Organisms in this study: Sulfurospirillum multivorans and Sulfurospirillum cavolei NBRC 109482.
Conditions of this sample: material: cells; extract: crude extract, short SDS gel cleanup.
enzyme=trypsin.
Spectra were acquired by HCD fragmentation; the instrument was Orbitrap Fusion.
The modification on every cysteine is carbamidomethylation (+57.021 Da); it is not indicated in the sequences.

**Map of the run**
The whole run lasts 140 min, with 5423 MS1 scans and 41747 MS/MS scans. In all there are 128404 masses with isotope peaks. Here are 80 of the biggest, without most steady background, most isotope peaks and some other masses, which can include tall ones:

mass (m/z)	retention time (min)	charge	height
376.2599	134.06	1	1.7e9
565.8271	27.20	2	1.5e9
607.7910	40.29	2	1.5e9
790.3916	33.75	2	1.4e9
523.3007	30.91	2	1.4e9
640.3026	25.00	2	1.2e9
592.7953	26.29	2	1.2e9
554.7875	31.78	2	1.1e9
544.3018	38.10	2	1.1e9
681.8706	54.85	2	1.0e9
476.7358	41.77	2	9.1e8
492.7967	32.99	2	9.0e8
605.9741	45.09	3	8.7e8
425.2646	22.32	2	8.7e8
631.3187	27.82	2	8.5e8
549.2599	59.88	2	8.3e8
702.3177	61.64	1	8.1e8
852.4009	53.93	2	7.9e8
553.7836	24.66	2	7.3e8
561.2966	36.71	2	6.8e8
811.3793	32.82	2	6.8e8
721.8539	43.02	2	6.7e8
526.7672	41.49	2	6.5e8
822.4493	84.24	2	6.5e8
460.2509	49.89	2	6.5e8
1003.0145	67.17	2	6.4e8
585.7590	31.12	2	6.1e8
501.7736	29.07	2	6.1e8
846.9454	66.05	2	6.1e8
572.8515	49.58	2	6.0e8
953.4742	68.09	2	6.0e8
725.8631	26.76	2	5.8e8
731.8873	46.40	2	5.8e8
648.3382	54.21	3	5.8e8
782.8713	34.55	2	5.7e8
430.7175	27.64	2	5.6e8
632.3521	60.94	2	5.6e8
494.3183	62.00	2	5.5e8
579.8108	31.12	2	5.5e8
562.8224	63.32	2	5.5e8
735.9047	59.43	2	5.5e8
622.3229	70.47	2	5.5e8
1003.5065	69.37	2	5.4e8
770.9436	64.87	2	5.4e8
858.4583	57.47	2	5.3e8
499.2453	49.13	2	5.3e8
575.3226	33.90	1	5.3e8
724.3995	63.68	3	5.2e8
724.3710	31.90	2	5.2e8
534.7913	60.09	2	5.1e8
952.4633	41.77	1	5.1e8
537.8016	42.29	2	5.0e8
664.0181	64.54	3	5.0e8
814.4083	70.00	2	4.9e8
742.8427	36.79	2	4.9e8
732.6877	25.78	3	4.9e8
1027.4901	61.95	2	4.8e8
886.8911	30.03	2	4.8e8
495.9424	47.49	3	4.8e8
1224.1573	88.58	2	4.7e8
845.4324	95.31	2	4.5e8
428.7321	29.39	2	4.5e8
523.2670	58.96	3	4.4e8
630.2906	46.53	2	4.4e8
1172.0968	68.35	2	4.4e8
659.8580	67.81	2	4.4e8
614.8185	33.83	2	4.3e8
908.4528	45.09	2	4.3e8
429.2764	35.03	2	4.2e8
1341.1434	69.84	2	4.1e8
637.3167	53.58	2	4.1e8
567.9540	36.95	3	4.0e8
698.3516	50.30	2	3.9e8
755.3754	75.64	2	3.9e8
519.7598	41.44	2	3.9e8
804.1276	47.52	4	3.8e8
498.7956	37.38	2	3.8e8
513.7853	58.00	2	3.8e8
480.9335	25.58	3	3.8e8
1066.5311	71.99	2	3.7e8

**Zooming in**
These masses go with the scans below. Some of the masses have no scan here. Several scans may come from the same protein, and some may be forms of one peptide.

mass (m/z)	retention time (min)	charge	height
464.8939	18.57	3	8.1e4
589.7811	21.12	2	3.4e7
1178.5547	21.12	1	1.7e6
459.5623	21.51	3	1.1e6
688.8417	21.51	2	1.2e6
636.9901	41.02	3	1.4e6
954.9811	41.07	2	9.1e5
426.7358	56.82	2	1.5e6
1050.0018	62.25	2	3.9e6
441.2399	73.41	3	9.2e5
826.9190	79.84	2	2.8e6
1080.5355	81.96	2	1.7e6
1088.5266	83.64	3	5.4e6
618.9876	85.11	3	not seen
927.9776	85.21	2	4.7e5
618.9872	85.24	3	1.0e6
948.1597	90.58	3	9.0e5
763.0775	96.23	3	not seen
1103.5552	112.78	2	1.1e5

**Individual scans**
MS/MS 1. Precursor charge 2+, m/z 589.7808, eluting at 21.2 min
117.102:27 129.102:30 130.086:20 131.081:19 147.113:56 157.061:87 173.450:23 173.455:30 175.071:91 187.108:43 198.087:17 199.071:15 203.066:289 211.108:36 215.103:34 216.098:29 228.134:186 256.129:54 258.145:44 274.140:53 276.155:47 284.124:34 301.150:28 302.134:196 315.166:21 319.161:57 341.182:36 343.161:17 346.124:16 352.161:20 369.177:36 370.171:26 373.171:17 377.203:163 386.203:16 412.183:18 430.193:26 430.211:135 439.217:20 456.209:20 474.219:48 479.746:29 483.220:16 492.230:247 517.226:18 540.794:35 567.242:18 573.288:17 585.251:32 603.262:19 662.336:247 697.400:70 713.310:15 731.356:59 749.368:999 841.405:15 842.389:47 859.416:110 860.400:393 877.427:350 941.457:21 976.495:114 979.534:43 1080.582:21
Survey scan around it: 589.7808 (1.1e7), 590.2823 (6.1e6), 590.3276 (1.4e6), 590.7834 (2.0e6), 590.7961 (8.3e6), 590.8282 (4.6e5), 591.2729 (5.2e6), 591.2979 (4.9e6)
Matched peaks: {"y1 +K": 147.11, "y2 +E": 276.16, "y3 +T": 377.20, "y4 +D": 492.23, "y6 +AV": 662.34, "y7 +S": 749.37, "y8 +Q": 877.43, "y8++": 439.22, "y9 +V": 976.50, "b2 +SD": 203.07, "b3 +V": 302.13, "b4 +Q": 430.19, "b5 +S": 517.23, "y1-H2O": 129.10, "y1-NH3": 130.09, "y2-H2O": 258.15, "y4-H2O": 474.22, "y5-H2O": 573.29, "y7-H2O": 731.36, "y8-H2O": 859.42, "y8-NH3": 860.40, "y8-H2O++": 430.21, "y9-H2O++": 479.75, "b3-H2O": 284.12, "b4-H2O": 412.18, "a2": 175.07, "a3": 274.14, "internal DV-CO": 187.11, "internal QS-H2O": 198.09, "internal DV": 215.10, "internal QS": 216.10, "internal VQ": 228.13, "internal VQS": 315.17, "internal DVQ": 343.16, "internal DTE": 346.12, "internal SAVD": 373.17, "internal VQSA": 386.20}
Top hit: SDVQSAVDTEK
How sure: 99%

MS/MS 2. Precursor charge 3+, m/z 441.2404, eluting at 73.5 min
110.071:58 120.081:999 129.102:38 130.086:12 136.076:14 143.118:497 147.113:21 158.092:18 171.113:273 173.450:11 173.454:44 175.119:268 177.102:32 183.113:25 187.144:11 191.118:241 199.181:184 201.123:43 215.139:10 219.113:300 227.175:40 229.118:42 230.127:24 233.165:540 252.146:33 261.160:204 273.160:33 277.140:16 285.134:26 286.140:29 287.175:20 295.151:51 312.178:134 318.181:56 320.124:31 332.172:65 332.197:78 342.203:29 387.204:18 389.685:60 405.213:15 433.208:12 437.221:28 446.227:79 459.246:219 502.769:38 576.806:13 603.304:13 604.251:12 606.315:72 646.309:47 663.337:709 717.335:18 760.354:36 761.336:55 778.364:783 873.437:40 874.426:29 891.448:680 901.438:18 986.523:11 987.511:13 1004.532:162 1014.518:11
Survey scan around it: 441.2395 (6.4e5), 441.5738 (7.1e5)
Matched peaks: {"y1 +R": 175.12, "y2 +H": 312.18, "y3 +F": 459.25, "y3++": 230.13, "y4 +F": 606.32, "y5 +G": 663.34, "y5++": 332.17, "y6 +D": 778.36, "y6++": 389.69, "y7 +L": 891.45, "y7++": 446.23, "y8 +L": 1004.53, "y8++": 502.77, "b2 +VA": 171.11, "b3 +F": 318.18, "y1-NH3": 158.09, "y2-NH3": 295.15, "y5-NH3": 646.31, "y6-H2O": 760.35, "y6-NH3": 761.34, "y7-H2O": 873.44, "y7-NH3": 874.43, "y7-H2O++": 437.22, "y8-H2O": 986.52, "y8-NH3": 987.51, "y10-NH3++": 603.30, "a2": 143.12, "internal AF-CO": 191.12, "internal LL-CO": 199.18, "internal LD-CO": 201.12, "internal AF": 219.11, "internal LL": 227.18, "internal LD": 229.12, "internal FL-CO": 233.17, "internal FL": 261.16, "internal FH": 285.13, "internal LDG": 286.14, "internal DGF": 320.12, "internal AFL": 332.20, "internal LLD": 342.20, "internal LDGF": 433.21, "immonium H": 110.07, "immonium F": 120.08}
Top hit: VAFLLDGFFHR
How sure: 99%

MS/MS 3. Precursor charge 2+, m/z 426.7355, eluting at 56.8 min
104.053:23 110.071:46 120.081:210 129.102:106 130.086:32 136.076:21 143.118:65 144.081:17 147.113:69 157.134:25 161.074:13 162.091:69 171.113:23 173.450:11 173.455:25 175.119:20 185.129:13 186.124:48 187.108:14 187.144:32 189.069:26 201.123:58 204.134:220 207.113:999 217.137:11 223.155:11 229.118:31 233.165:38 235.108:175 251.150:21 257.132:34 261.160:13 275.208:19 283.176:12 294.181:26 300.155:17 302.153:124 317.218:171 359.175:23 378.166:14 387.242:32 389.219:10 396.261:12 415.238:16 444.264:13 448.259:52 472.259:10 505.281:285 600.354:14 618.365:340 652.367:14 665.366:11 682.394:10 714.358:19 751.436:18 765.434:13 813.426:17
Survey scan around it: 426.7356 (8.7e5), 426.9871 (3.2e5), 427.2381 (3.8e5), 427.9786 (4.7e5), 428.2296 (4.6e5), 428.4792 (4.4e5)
Matched peaks: {"y1 +K": 147.11, "y2 +G": 204.13, "y3 +L": 317.22, "y4 +M": 448.26, "y5 +G": 505.28, "y6 +L": 618.37, "y7 +F": 765.43, "b2 +SF": 235.11, "y1-H2O": 129.10, "y1-NH3": 130.09, "y2-H2O": 186.12, "y2-NH3": 187.11, "a2": 207.11, "internal LG-CO": 143.12, "internal GM-CO": 161.07, "internal LG": 171.11, "internal GM": 189.07, "internal FL-CO": 233.17, "internal FL": 261.16, "internal LGM": 302.15, "internal GMLG": 359.18, "internal LGML": 415.24, "immonium M": 104.05, "immonium F": 120.08}
Top hit: SFLGMLGK
How sure: 99%

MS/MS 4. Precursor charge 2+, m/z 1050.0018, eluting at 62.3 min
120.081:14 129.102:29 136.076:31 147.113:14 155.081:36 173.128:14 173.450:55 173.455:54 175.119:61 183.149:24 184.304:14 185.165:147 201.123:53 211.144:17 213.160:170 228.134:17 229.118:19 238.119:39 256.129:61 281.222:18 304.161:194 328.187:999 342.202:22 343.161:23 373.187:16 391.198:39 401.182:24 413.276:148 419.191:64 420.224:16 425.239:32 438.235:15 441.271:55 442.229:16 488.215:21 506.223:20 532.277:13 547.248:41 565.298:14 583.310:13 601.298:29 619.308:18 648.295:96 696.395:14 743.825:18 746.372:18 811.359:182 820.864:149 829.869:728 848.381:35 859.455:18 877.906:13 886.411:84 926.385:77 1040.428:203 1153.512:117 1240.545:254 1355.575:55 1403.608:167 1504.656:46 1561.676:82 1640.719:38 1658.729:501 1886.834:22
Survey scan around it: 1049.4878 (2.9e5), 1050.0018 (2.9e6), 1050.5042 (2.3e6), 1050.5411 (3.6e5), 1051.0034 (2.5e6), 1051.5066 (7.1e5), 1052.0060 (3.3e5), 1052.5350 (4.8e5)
Matched peaks: {"y1 +R": 175.12, "y2 +E": 304.16, "y3 +D": 419.19, "y4 +Q": 547.25, "y5 +T": 648.30, "y6 +Y": 811.36, "y7 +D": 926.39, "y8 +N": 1040.43, "y9 +L": 1153.51, "y10 +S": 1240.55, "y11 +Y": 1403.61, "y12 +T": 1504.66, "y13 +G": 1561.68, "y14 +P": 1658.73, "y14++": 829.87, "y15++ +L": 886.41, "y16 +D": 1886.83, "b2 +IV": 213.16, "b3 +D": 328.19, "b4 +L": 441.27, "b7 +PGT": 696.40, "b8 +Y": 859.46, "y3-H2O": 401.18, "y12-H2O++": 743.83, "y14-H2O": 1640.72, "y14-H2O++": 820.86, "a2": 185.17, "a4": 413.28, "internal PG": 155.08, "internal SL-CO": 173.13, "internal LP-CO": 183.15, "internal SL": 201.12, "internal LP": 211.14, "internal LN": 228.13, "internal DL": 229.12, "internal PGT-H2O": 238.12, "internal PGT": 256.13, "internal LND": 343.16, "internal VDLP": 425.24, "internal LNDY": 506.22, "internal PGTYSL": 619.31, "immonium Y": 136.08}
Top hit: IVDLPGTYSLNDYTQDER
How sure: 99%

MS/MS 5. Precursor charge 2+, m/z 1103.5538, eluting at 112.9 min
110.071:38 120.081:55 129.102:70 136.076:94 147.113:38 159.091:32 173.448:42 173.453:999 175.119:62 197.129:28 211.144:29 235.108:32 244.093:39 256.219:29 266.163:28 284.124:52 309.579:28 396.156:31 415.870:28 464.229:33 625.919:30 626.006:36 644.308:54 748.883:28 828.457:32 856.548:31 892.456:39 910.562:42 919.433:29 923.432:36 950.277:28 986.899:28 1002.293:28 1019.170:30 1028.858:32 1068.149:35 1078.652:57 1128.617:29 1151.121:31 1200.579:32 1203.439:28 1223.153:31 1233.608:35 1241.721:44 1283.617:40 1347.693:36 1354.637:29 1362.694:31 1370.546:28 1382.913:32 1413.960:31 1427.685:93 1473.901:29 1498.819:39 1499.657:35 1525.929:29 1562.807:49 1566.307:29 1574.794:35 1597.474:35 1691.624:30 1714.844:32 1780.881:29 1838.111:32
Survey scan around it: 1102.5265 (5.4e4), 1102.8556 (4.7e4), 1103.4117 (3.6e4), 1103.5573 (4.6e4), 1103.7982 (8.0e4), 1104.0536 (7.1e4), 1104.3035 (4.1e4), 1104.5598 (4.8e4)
Matched peaks: {"y1 +R": 175.12, "y4 +AAM[Oxidation]": 464.23, "y8": 892.46, "y12": 1362.69, "y14 +SL": 1562.81, "b3 +GAD": 244.09, "b7": 644.31, "y8-CH4SO": 828.46, "y14-CH4SO": 1498.82}
Top hit: GADMLGVSLDELITDVIAAM[Oxidation]R
How sure: 65%

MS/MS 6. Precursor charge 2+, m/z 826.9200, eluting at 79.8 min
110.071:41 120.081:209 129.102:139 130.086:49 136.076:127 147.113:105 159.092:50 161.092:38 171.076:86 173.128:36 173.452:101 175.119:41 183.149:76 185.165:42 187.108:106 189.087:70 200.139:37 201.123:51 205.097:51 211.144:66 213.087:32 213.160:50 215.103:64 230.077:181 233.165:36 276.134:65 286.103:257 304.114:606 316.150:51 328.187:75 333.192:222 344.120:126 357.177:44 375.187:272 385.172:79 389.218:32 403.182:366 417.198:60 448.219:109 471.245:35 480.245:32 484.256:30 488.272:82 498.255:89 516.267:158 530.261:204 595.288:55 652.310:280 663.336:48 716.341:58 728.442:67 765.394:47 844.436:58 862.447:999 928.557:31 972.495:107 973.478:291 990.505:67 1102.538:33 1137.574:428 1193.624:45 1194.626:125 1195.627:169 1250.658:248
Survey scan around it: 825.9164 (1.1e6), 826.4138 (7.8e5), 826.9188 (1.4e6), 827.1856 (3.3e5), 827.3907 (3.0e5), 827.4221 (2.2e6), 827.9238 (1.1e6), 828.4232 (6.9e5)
Matched peaks: {"y1 +K": 147.11, "y2 +W": 333.19, "y3 +D": 448.22, "y4 +F": 595.29, "y5 +G": 652.31, "y6 +I": 765.39, "y7 +P": 862.45, "y8 +Q": 990.51, "y9 +F": 1137.57, "y10 +L": 1250.66, "b2 +ST": 189.09, "b3 +D": 304.11, "b4 +V": 403.18, "b5 +L": 516.27, "b6 +F": 663.34, "y1-H2O": 129.10, "y1-NH3": 130.09, "y7-H2O": 844.44, "y8-H2O": 972.50, "y8-NH3": 973.48, "b2-H2O": 171.08, "b3-H2O": 286.10, "b4-H2O": 385.17, "b5-H2O": 498.26, "a2": 161.09, "a4": 375.19, "a5": 488.27, "internal PI-CO": 183.15, "internal VL-CO": 185.17, "internal DV-CO": 187.11, "internal GF": 205.10, "internal PI": 211.14, "internal VL": 213.16, "internal DV": 215.10, "internal FQ": 276.13, "internal TDV": 316.15, "internal DVL": 328.19, "internal LFQ": 389.22, "internal PIGFD": 530.26, "internal PIGFDW": 716.34, "immonium F": 120.08, "immonium W": 159.09}
Top hit: STDVLFQPIGFDWK
How sure: 99%

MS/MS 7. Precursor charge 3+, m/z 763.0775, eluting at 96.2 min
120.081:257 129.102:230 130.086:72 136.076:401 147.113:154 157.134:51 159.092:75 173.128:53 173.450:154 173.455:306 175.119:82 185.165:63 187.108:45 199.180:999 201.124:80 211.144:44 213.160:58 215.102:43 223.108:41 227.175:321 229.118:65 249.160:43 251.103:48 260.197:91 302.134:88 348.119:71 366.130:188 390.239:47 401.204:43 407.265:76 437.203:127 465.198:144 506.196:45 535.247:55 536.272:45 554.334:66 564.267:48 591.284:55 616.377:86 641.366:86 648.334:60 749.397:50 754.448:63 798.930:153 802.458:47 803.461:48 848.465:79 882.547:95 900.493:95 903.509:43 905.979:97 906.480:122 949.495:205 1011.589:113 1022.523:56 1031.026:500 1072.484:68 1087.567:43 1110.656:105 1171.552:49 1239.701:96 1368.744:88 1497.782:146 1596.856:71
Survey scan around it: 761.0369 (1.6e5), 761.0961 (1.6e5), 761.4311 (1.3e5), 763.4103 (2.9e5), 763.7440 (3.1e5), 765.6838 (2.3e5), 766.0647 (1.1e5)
Matched peaks: {"y1 +K": 147.11, "y2 +L": 260.20, "y3 +F": 407.27, "y4 +F": 554.33, "y5 +S": 641.37, "y6 +L": 754.45, "y7 +K": 882.55, "y8 +E": 1011.59, "y9 +V": 1110.66, "y10 +E": 1239.70, "y11 +E": 1368.74, "y12 +E": 1497.78, "y12++": 749.40, "y13 +V": 1596.86, "y13++": 798.93, "y14++ +V": 848.47, "y15++ +D": 905.98, "y16++ +S": 949.50, "y17++ +Y": 1031.03, "y18++ +I": 1087.57, "b2 +LI": 227.18, "b3 +Y": 390.24, "y1-H2O": 129.10, "y1-NH3": 130.09, "a2": 199.18, "internal LS-CO": 173.13, "internal DV-CO": 187.11, "internal LS": 201.12, "internal DV": 215.10, "internal YS-CO": 223.11, "internal VE": 229.12, "internal YS": 251.10, "internal SDV": 302.13, "internal YSD-H2O": 348.12, "internal YSD": 366.13, "internal SDVV": 401.20, "internal YSDV": 465.20, "immonium F": 120.08, "immonium Y": 136.08, "y15++ 13C": 906.48}
Top hit: LIYSDVVEEEVEKLSFFLK
How sure: 99%

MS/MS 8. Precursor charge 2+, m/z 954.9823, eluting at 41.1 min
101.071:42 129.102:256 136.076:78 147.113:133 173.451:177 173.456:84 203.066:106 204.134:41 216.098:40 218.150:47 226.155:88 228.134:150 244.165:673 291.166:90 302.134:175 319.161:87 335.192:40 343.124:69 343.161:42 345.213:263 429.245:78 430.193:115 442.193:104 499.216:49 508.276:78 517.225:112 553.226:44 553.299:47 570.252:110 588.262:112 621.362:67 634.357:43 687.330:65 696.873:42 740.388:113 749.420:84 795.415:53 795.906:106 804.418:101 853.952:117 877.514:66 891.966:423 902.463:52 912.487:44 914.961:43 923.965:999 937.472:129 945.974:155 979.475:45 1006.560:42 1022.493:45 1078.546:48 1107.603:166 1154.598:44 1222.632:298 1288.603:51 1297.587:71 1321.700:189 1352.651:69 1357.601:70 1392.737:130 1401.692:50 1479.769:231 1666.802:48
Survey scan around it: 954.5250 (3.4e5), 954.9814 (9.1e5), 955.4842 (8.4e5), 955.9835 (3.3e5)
Compared with scan 1, the neutral mass is about 730.40 Da heavier. Shared peaks include that scan's b2, b3, b4, b5 and y1. Shifted by that mass: scan 1's y2 to 1006.56 (y8 here), y3 to 1107.60 (y9 here), y4 to 1222.63 (y10 here), y6 to 1392.74 (y12 here), y7 to 1479.77 (y13 here).
Matched peaks: {"y1 +K": 147.11, "y2 +P": 244.17, "y3 +T": 345.21, "y4 +Y": 508.28, "y5 +L": 621.36, "y6 +Q": 749.42, "y7 +K": 877.51, "y8 +E": 1006.56, "y9 +T": 1107.60, "y10 +D": 1222.63, "y11 +V": 1321.70, "y12 +A": 1392.74, "y12++": 696.87, "y13 +S": 1479.77, "y13++": 740.39, "y14++ +Q": 804.42, "y15++ +V": 853.95, "b2 +SD": 203.07, "b3 +V": 302.13, "b4 +Q": 430.19, "b5 +S": 517.23, "b6 +A": 588.26, "b7 +V": 687.33, "b12": 1288.60, "b13 +L": 1401.69, "y1-H2O": 129.10, "y2-H2O": 226.16, "y14-H2O++": 795.42, "y14-NH3++": 795.91, "y16-H2O++": 902.46, "b5-H2O": 499.22, "b6-H2O": 570.25, "precursor-H2O++": 945.97, "internal QS": 216.10, "internal VQ": 228.13, "internal DVQ": 343.16, "immonium Q": 101.07, "immonium Y": 136.08}
Top hit: SDVQSAVDTEKQLYTPK
How sure: 99%

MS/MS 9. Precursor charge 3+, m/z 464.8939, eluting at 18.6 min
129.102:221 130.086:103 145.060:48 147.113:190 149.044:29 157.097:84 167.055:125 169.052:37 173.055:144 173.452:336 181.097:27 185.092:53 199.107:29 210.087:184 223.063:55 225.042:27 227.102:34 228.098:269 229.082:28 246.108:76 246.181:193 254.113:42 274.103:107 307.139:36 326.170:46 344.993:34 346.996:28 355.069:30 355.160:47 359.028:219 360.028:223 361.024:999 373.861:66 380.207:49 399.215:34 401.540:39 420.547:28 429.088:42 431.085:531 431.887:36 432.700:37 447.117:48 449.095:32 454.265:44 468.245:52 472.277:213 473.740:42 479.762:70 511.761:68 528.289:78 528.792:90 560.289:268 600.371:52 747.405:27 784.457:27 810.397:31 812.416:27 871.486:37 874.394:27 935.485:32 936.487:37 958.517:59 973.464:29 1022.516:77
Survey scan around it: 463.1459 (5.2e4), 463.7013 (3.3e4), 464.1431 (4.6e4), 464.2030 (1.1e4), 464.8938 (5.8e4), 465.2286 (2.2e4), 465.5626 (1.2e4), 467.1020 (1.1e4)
Matched peaks: {"y1 +K": 147.11, "y2 +V": 246.18, "y4 +PE": 472.28, "y5 +K": 600.37, "y6 +M[Oxidation]": 747.41, "y8 +ST": 935.49, "y8++": 468.25, "y9 +S": 1022.52, "y9++": 511.76, "y10++ +P": 560.29, "y10+++": 373.86, "b2 +DG": 173.06, "b3 +T": 274.10, "y1-H2O": 129.10, "y1-NH3": 130.09, "y4-H2O": 454.27, "y7-CH4SO": 784.46, "y8-CH4SO": 871.49, "y9-CH4SO": 958.52, "y9-CH4SO++": 479.76, "y10-CH4SO++": 528.29, "a2": 145.06, "a3": 246.11, "internal PEV": 326.17, "y10-CH4SO++ 13C": 528.79, "y8 13C": 936.49}
Top hit: DGTPSSTM[Oxidation]KPEVK
How sure: 99%

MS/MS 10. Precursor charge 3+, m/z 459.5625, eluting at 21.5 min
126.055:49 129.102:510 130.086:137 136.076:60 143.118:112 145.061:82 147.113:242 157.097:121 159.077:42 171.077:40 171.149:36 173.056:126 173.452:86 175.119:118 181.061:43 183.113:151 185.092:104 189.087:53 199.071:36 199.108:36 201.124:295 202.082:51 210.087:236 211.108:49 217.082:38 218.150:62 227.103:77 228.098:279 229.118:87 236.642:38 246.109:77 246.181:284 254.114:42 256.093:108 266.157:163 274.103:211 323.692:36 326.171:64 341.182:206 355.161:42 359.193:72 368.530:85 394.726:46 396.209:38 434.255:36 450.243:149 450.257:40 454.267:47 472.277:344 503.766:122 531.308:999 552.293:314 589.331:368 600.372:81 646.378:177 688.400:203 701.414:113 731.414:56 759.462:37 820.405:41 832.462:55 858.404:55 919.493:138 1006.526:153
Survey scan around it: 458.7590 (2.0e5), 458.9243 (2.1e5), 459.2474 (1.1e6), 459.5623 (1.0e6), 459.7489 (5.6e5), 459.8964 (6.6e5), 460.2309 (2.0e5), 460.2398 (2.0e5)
Relative to scan 9, this peptide measures about 15.99 Da lighter. The peaks in common include that scan's b2, b3, y1, y2, y4 and y5. Shifted by that mass, divided by the ion's charge: scan 9's y6 to 731.41, y8 to 919.49, y9 to 1006.53, y9++ to 503.77, y10++ to 552.29.
Matched peaks: {"y1 +K": 147.11, "y2 +V": 246.18, "y4 +PE": 472.28, "y4++": 236.64, "y5 +K": 600.37, "y6 +M": 731.41, "y7 +T": 832.46, "y8 +S": 919.49, "y9 +S": 1006.53, "y9++": 503.77, "y10++ +P": 552.29, "y10+++": 368.53, "b2 +DG": 173.06, "b3 +T": 274.10, "y1-H2O": 129.10, "y1-NH3": 130.09, "y4-H2O": 454.27, "b3-H2O": 256.09, "a2": 145.06, "a3": 246.11, "internal PEV": 326.17}
Top hit: DGTPSSTMKPEVK
How sure: 99%

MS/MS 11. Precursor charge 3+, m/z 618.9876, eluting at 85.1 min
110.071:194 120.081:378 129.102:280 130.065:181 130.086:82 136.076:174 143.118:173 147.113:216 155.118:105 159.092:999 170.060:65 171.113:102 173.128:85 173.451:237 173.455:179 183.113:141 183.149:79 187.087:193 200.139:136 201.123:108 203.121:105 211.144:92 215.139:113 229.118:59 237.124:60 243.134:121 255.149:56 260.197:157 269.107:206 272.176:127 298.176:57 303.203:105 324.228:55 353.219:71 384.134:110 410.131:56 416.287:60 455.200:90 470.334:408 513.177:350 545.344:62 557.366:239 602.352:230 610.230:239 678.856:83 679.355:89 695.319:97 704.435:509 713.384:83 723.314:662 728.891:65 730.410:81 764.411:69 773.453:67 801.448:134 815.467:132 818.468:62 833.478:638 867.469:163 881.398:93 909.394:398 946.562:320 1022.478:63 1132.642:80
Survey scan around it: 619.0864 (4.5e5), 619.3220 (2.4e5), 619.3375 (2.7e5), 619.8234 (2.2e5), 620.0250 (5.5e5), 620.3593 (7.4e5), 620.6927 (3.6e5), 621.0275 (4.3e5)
Matched peaks: {"y1 +K": 147.11, "y2 +L": 260.20, "y4 +PL": 470.33, "y5 +S": 557.37, "y6 +F": 704.44, "y7 +E": 833.48, "y8 +L": 946.56, "y9 +W": 1132.64, "b2 +MH": 269.11, "b3 +D": 384.13, "b4 +E": 513.18, "b5 +P": 610.23, "b6 +I": 723.31, "b7 +W": 909.39, "b7++": 455.20, "b8 +L": 1022.48, "y1-H2O": 129.10, "y1-NH3": 130.09, "y7-H2O": 815.47, "a6": 695.32, "a7": 881.40, "internal PI-CO": 183.15, "internal PI": 211.14, "internal LE-CO": 215.14, "internal LE": 243.13, "internal SPL": 298.18, "internal PLL": 324.23, "immonium H": 110.07, "immonium F": 120.08, "immonium W": 159.09}
Top hit: MHDEPIWLEFSPLLK
How sure: 99%

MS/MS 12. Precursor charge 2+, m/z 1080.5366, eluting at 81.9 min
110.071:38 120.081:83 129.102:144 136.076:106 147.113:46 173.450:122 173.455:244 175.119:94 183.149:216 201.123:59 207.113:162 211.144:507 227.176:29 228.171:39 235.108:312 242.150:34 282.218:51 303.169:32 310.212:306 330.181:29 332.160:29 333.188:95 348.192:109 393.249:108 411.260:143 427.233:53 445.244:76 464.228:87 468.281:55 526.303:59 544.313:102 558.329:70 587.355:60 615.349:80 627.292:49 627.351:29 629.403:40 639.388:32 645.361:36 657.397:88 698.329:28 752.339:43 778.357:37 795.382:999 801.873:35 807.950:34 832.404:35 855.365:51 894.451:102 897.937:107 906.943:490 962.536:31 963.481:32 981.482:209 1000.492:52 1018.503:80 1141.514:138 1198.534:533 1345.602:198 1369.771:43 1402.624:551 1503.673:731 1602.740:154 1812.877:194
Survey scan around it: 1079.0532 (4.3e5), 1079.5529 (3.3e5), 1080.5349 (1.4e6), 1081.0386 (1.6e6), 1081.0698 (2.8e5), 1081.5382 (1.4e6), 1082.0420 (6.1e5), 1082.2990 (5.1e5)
Matched peaks: {"y1 +R": 175.12, "y3 +SA": 333.19, "y4 +M": 464.23, "y5 +Y": 627.29, "y6 +A": 698.33, "y7 +P": 795.38, "y8 +V": 894.45, "y9 +S": 981.48, "y10 +C": 1141.51, "y11 +G": 1198.53, "y12 +F": 1345.60, "y13 +G": 1402.62, "y14 +T": 1503.67, "y14++": 752.34, "y15 +V": 1602.74, "y15++": 801.87, "y17 +PL": 1812.88, "y17++": 906.94, "y18++ +I": 963.48, "b2 +SF": 235.11, "b3 +I": 348.19, "b4 +P": 445.24, "b5 +L": 558.33, "b6 +V": 657.40, "b9 +TGF": 962.54, "y7-NH3": 778.36, "y17-H2O++": 897.94, "b3-H2O": 330.18, "b4-H2O": 427.23, "b6-H2O": 639.39, "a2": 207.11, "a6": 629.40, "internal IP-CO": 183.15, "internal VT": 201.12, "internal IP": 211.14, "internal PLV": 310.21, "internal PAY": 332.16, "internal PLVT": 411.26, "internal PLVTG": 468.28, "internal PLVTGF": 615.35, "immonium F": 120.08, "immonium Y": 136.08}
Top hit: SFIPLVTGFGCSVPAYMSAR
How sure: 99%

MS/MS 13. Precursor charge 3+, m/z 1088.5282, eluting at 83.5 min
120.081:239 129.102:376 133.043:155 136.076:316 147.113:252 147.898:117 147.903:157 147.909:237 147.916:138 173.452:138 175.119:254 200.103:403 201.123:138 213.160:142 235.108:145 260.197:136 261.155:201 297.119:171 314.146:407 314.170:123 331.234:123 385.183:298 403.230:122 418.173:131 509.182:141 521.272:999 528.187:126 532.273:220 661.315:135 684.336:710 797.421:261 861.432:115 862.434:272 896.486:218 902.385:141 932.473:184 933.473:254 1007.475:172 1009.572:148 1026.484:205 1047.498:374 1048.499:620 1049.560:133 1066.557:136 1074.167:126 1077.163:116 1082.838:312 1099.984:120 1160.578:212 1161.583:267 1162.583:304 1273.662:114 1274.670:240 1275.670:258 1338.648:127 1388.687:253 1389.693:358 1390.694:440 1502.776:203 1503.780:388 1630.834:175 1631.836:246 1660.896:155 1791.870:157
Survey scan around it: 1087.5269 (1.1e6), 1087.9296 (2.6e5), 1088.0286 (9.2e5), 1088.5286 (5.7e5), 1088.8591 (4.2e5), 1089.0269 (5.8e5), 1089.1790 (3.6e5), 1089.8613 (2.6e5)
Matched peaks: -
Top hit: unidentified
Part of the spectrum fits: AQNACGALDLLDASLEEVER, 2+, precursor 1087.52. Ions: y1 175.12, b2 200.10, b3 314.15, b4 385.18, y3 403.23, y4 532.27, y5 661.32, y7 861.43, y8 932.47, y9 1047.50, y10 1160.58, y11 1273.66, y12 1388.69

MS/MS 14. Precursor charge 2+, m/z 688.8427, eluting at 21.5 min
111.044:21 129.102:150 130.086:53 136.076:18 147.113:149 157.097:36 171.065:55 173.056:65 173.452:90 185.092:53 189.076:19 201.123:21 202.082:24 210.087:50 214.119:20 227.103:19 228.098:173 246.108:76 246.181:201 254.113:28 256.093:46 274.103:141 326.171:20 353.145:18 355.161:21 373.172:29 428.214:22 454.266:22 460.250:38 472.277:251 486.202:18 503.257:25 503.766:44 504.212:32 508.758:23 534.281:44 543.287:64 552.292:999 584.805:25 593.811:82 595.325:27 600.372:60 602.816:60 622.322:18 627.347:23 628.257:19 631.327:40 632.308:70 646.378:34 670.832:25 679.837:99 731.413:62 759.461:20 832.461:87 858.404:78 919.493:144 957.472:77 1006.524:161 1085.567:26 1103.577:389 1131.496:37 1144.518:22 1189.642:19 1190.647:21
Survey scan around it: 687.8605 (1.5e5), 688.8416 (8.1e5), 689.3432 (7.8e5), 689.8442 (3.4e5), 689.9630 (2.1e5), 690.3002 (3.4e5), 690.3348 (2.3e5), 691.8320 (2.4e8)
Same neutral mass as scan 10, at another charge and at about the same time. Recurring here: that scan's y4, y5, y6, y7, y8, y9, y9++ and y10++.
Matched peaks: {"y1 +K": 147.11, "y2 +V": 246.18, "y4 +PE": 472.28, "y5 +K": 600.37, "y6 +M": 731.41, "y7 +T": 832.46, "y8 +S": 919.49, "y8++": 460.25, "y9 +S": 1006.52, "y9++": 503.77, "y10 +P": 1103.58, "y10++": 552.29, "y11++ +T": 602.82, "y12++ +G": 631.33, "b2 +DG": 173.06, "b3 +T": 274.10, "b11": 1131.50, "y1-H2O": 129.10, "y1-NH3": 130.09, "y4-H2O": 454.27, "y10-H2O": 1085.57, "y10-H2O++": 543.29, "y11-H2O++": 593.81, "y12-H2O++": 622.32, "b3-H2O": 256.09, "b4-H2O": 353.15, "b7-H2O": 628.26, "a3": 246.11, "precursor-H2O++": 679.84, "internal PS-CO": 157.10, "internal PS": 185.09, "internal PE": 227.10, "internal PEV": 326.17, "internal TPSS": 373.17, "internal PSSTM": 504.21, "internal PSSTMK": 632.31}
Top hit: DGTPSSTMKPEVK
How sure: 99%

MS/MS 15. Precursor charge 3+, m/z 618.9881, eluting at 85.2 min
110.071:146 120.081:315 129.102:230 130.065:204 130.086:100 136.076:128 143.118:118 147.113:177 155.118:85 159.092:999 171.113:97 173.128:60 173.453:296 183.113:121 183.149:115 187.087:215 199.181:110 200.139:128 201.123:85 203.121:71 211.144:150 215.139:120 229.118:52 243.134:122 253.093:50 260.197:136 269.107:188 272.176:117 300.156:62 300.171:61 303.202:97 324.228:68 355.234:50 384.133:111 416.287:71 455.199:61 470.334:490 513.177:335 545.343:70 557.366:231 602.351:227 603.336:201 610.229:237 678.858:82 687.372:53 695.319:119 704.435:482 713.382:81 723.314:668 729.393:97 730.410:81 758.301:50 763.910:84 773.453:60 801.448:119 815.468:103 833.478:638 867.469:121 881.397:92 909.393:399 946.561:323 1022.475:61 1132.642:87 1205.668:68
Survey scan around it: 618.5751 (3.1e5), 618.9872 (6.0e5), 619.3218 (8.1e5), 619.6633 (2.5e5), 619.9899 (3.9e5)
The same precursor as scan 11 and at about the same time. Shared peaks include that scan's y1, y2, y4, y5, y6, y7, y8 and y9.
Matched peaks: {"y1 +K": 147.11, "y2 +L": 260.20, "y4 +PL": 470.33, "y5 +S": 557.37, "y6 +F": 704.44, "y7 +E": 833.48, "y8 +L": 946.56, "y9 +W": 1132.64, "b2 +MH": 269.11, "b3 +D": 384.13, "b4 +E": 513.18, "b5 +P": 610.23, "b6 +I": 723.31, "b7 +W": 909.39, "b7++": 455.20, "b8 +L": 1022.48, "y1-H2O": 129.10, "y1-NH3": 130.09, "y7-H2O": 815.47, "a6": 695.32, "a7": 881.40, "internal PI-CO": 183.15, "internal PI": 211.14, "internal LE-CO": 215.14, "internal LE": 243.13, "internal HD": 253.09, "internal IW-CO": 272.18, "internal IW": 300.17, "internal PLL": 324.23, "immonium H": 110.07, "immonium F": 120.08, "immonium W": 159.09}
Top hit: MHDEPIWLEFSPLLK
How sure: 99%

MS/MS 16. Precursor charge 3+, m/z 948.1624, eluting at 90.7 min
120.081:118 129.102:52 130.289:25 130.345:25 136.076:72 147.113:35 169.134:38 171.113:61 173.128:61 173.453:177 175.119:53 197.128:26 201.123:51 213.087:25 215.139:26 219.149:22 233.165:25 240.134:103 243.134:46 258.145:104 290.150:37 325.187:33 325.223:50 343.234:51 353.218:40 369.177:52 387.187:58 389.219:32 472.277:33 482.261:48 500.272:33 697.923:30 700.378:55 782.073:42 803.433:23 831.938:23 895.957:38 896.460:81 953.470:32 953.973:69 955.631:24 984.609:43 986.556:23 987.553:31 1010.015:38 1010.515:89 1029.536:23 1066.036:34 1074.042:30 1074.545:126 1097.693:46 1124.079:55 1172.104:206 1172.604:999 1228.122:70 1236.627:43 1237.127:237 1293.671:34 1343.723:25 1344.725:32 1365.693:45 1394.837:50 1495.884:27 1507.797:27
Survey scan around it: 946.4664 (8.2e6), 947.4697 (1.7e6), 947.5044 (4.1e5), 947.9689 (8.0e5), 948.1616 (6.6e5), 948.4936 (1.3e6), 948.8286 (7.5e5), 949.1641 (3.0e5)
Matched peaks: {"y1 +R": 175.12, "y5": 700.38, "y8 +LSE": 1029.54, "y14++": 895.96, "y15++ +D": 953.47, "y16++ +I": 1010.02, "y17++ +Q": 1074.04, "y19++ +PV": 1172.10, "y20++ +E": 1236.63, "b2 +LG": 171.11, "b3 +S": 258.15, "b5 +IE": 500.27, "y20-NH3++": 1228.12, "b3-H2O": 240.13, "b4-H2O": 353.22, "b5-H2O": 482.26, "a5": 472.28, "internal PVQ": 325.19, "internal GSIE": 387.19, "immonium F": 120.08, "y14++ 13C": 896.46, "y15++ 13C": 953.97, "y16++ 13C": 1010.52}
Top hit: LGSIEPVQIDESFREILSEPWLER
How sure: 90%

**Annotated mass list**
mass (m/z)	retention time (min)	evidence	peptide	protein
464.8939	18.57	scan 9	DGTPSSTM[Oxidation]KPEVK	MiaB family protein (A0AA86AMF6)
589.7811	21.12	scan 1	SDVQSAVDTEK	Outer membrane receptor (A0AA86AM44)
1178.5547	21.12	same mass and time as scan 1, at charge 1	SDVQSAVDTEK	Outer membrane receptor (A0AA86AM44)
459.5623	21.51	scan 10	DGTPSSTMKPEVK	MiaB family protein (A0AA86AMF6)
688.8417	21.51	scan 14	DGTPSSTMKPEVK	MiaB family protein (A0AA86AMF6)
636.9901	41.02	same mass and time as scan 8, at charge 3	SDVQSAVDTEKQLYTPK	Outer membrane receptor (A0AA86AM44)
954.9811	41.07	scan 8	SDVQSAVDTEKQLYTPK	Outer membrane receptor (A0AA86AM44)
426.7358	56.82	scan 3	SFLGMLGK	feoB1
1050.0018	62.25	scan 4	IVDLPGTYSLNDYTQDER	feoB1
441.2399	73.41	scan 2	VAFLLDGFFHR	feoB1
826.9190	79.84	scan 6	STDVLFQPIGFDWK	feoB1
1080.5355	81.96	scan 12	SFIPLVTGFGCSVPAYMSAR	feoB1
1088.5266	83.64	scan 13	unknown	-
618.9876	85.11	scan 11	MHDEPIWLEFSPLLK	feoB1
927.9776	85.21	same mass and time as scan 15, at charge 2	MHDEPIWLEFSPLLK	feoB1
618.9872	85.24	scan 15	MHDEPIWLEFSPLLK	feoB1
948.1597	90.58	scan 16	LGSIEPVQIDESFREILSEPWLER	MiaB family protein (A0AA86AMF6)
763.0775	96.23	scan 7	LIYSDVVEEEVEKLSFFLK	feoB1
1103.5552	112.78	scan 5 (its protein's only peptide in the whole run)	GADMLGVSLDELITDVIAAM[Oxidation]R (uncertain)	HDIG domain protein (A0AA86AMM4), if the peptide is right (rests on one peptide)

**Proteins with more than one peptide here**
- Scans 1 and 8: 2 peptides of Outer membrane receptor (SMUL_2085, A0AA86AM44). These scans cover residues 28-44 of its 655 residues.
- Scans 2, 3, 4, 6, 7, 11, 12 and 15: 7 peptides of Ferrous iron transport protein B (feoB1, A0AA86AMM3). These scans cover residues 54-71, 172-190, 218-232, 378-388, 395-414 and 573-594 of its 698 residues.
- Scans 9, 10, 14 and 16: 2 peptides of MiaB family protein (SMUL_1693, A0AA86AMF6). These scans cover residues 217-240 and 320-332 of its 414 residues.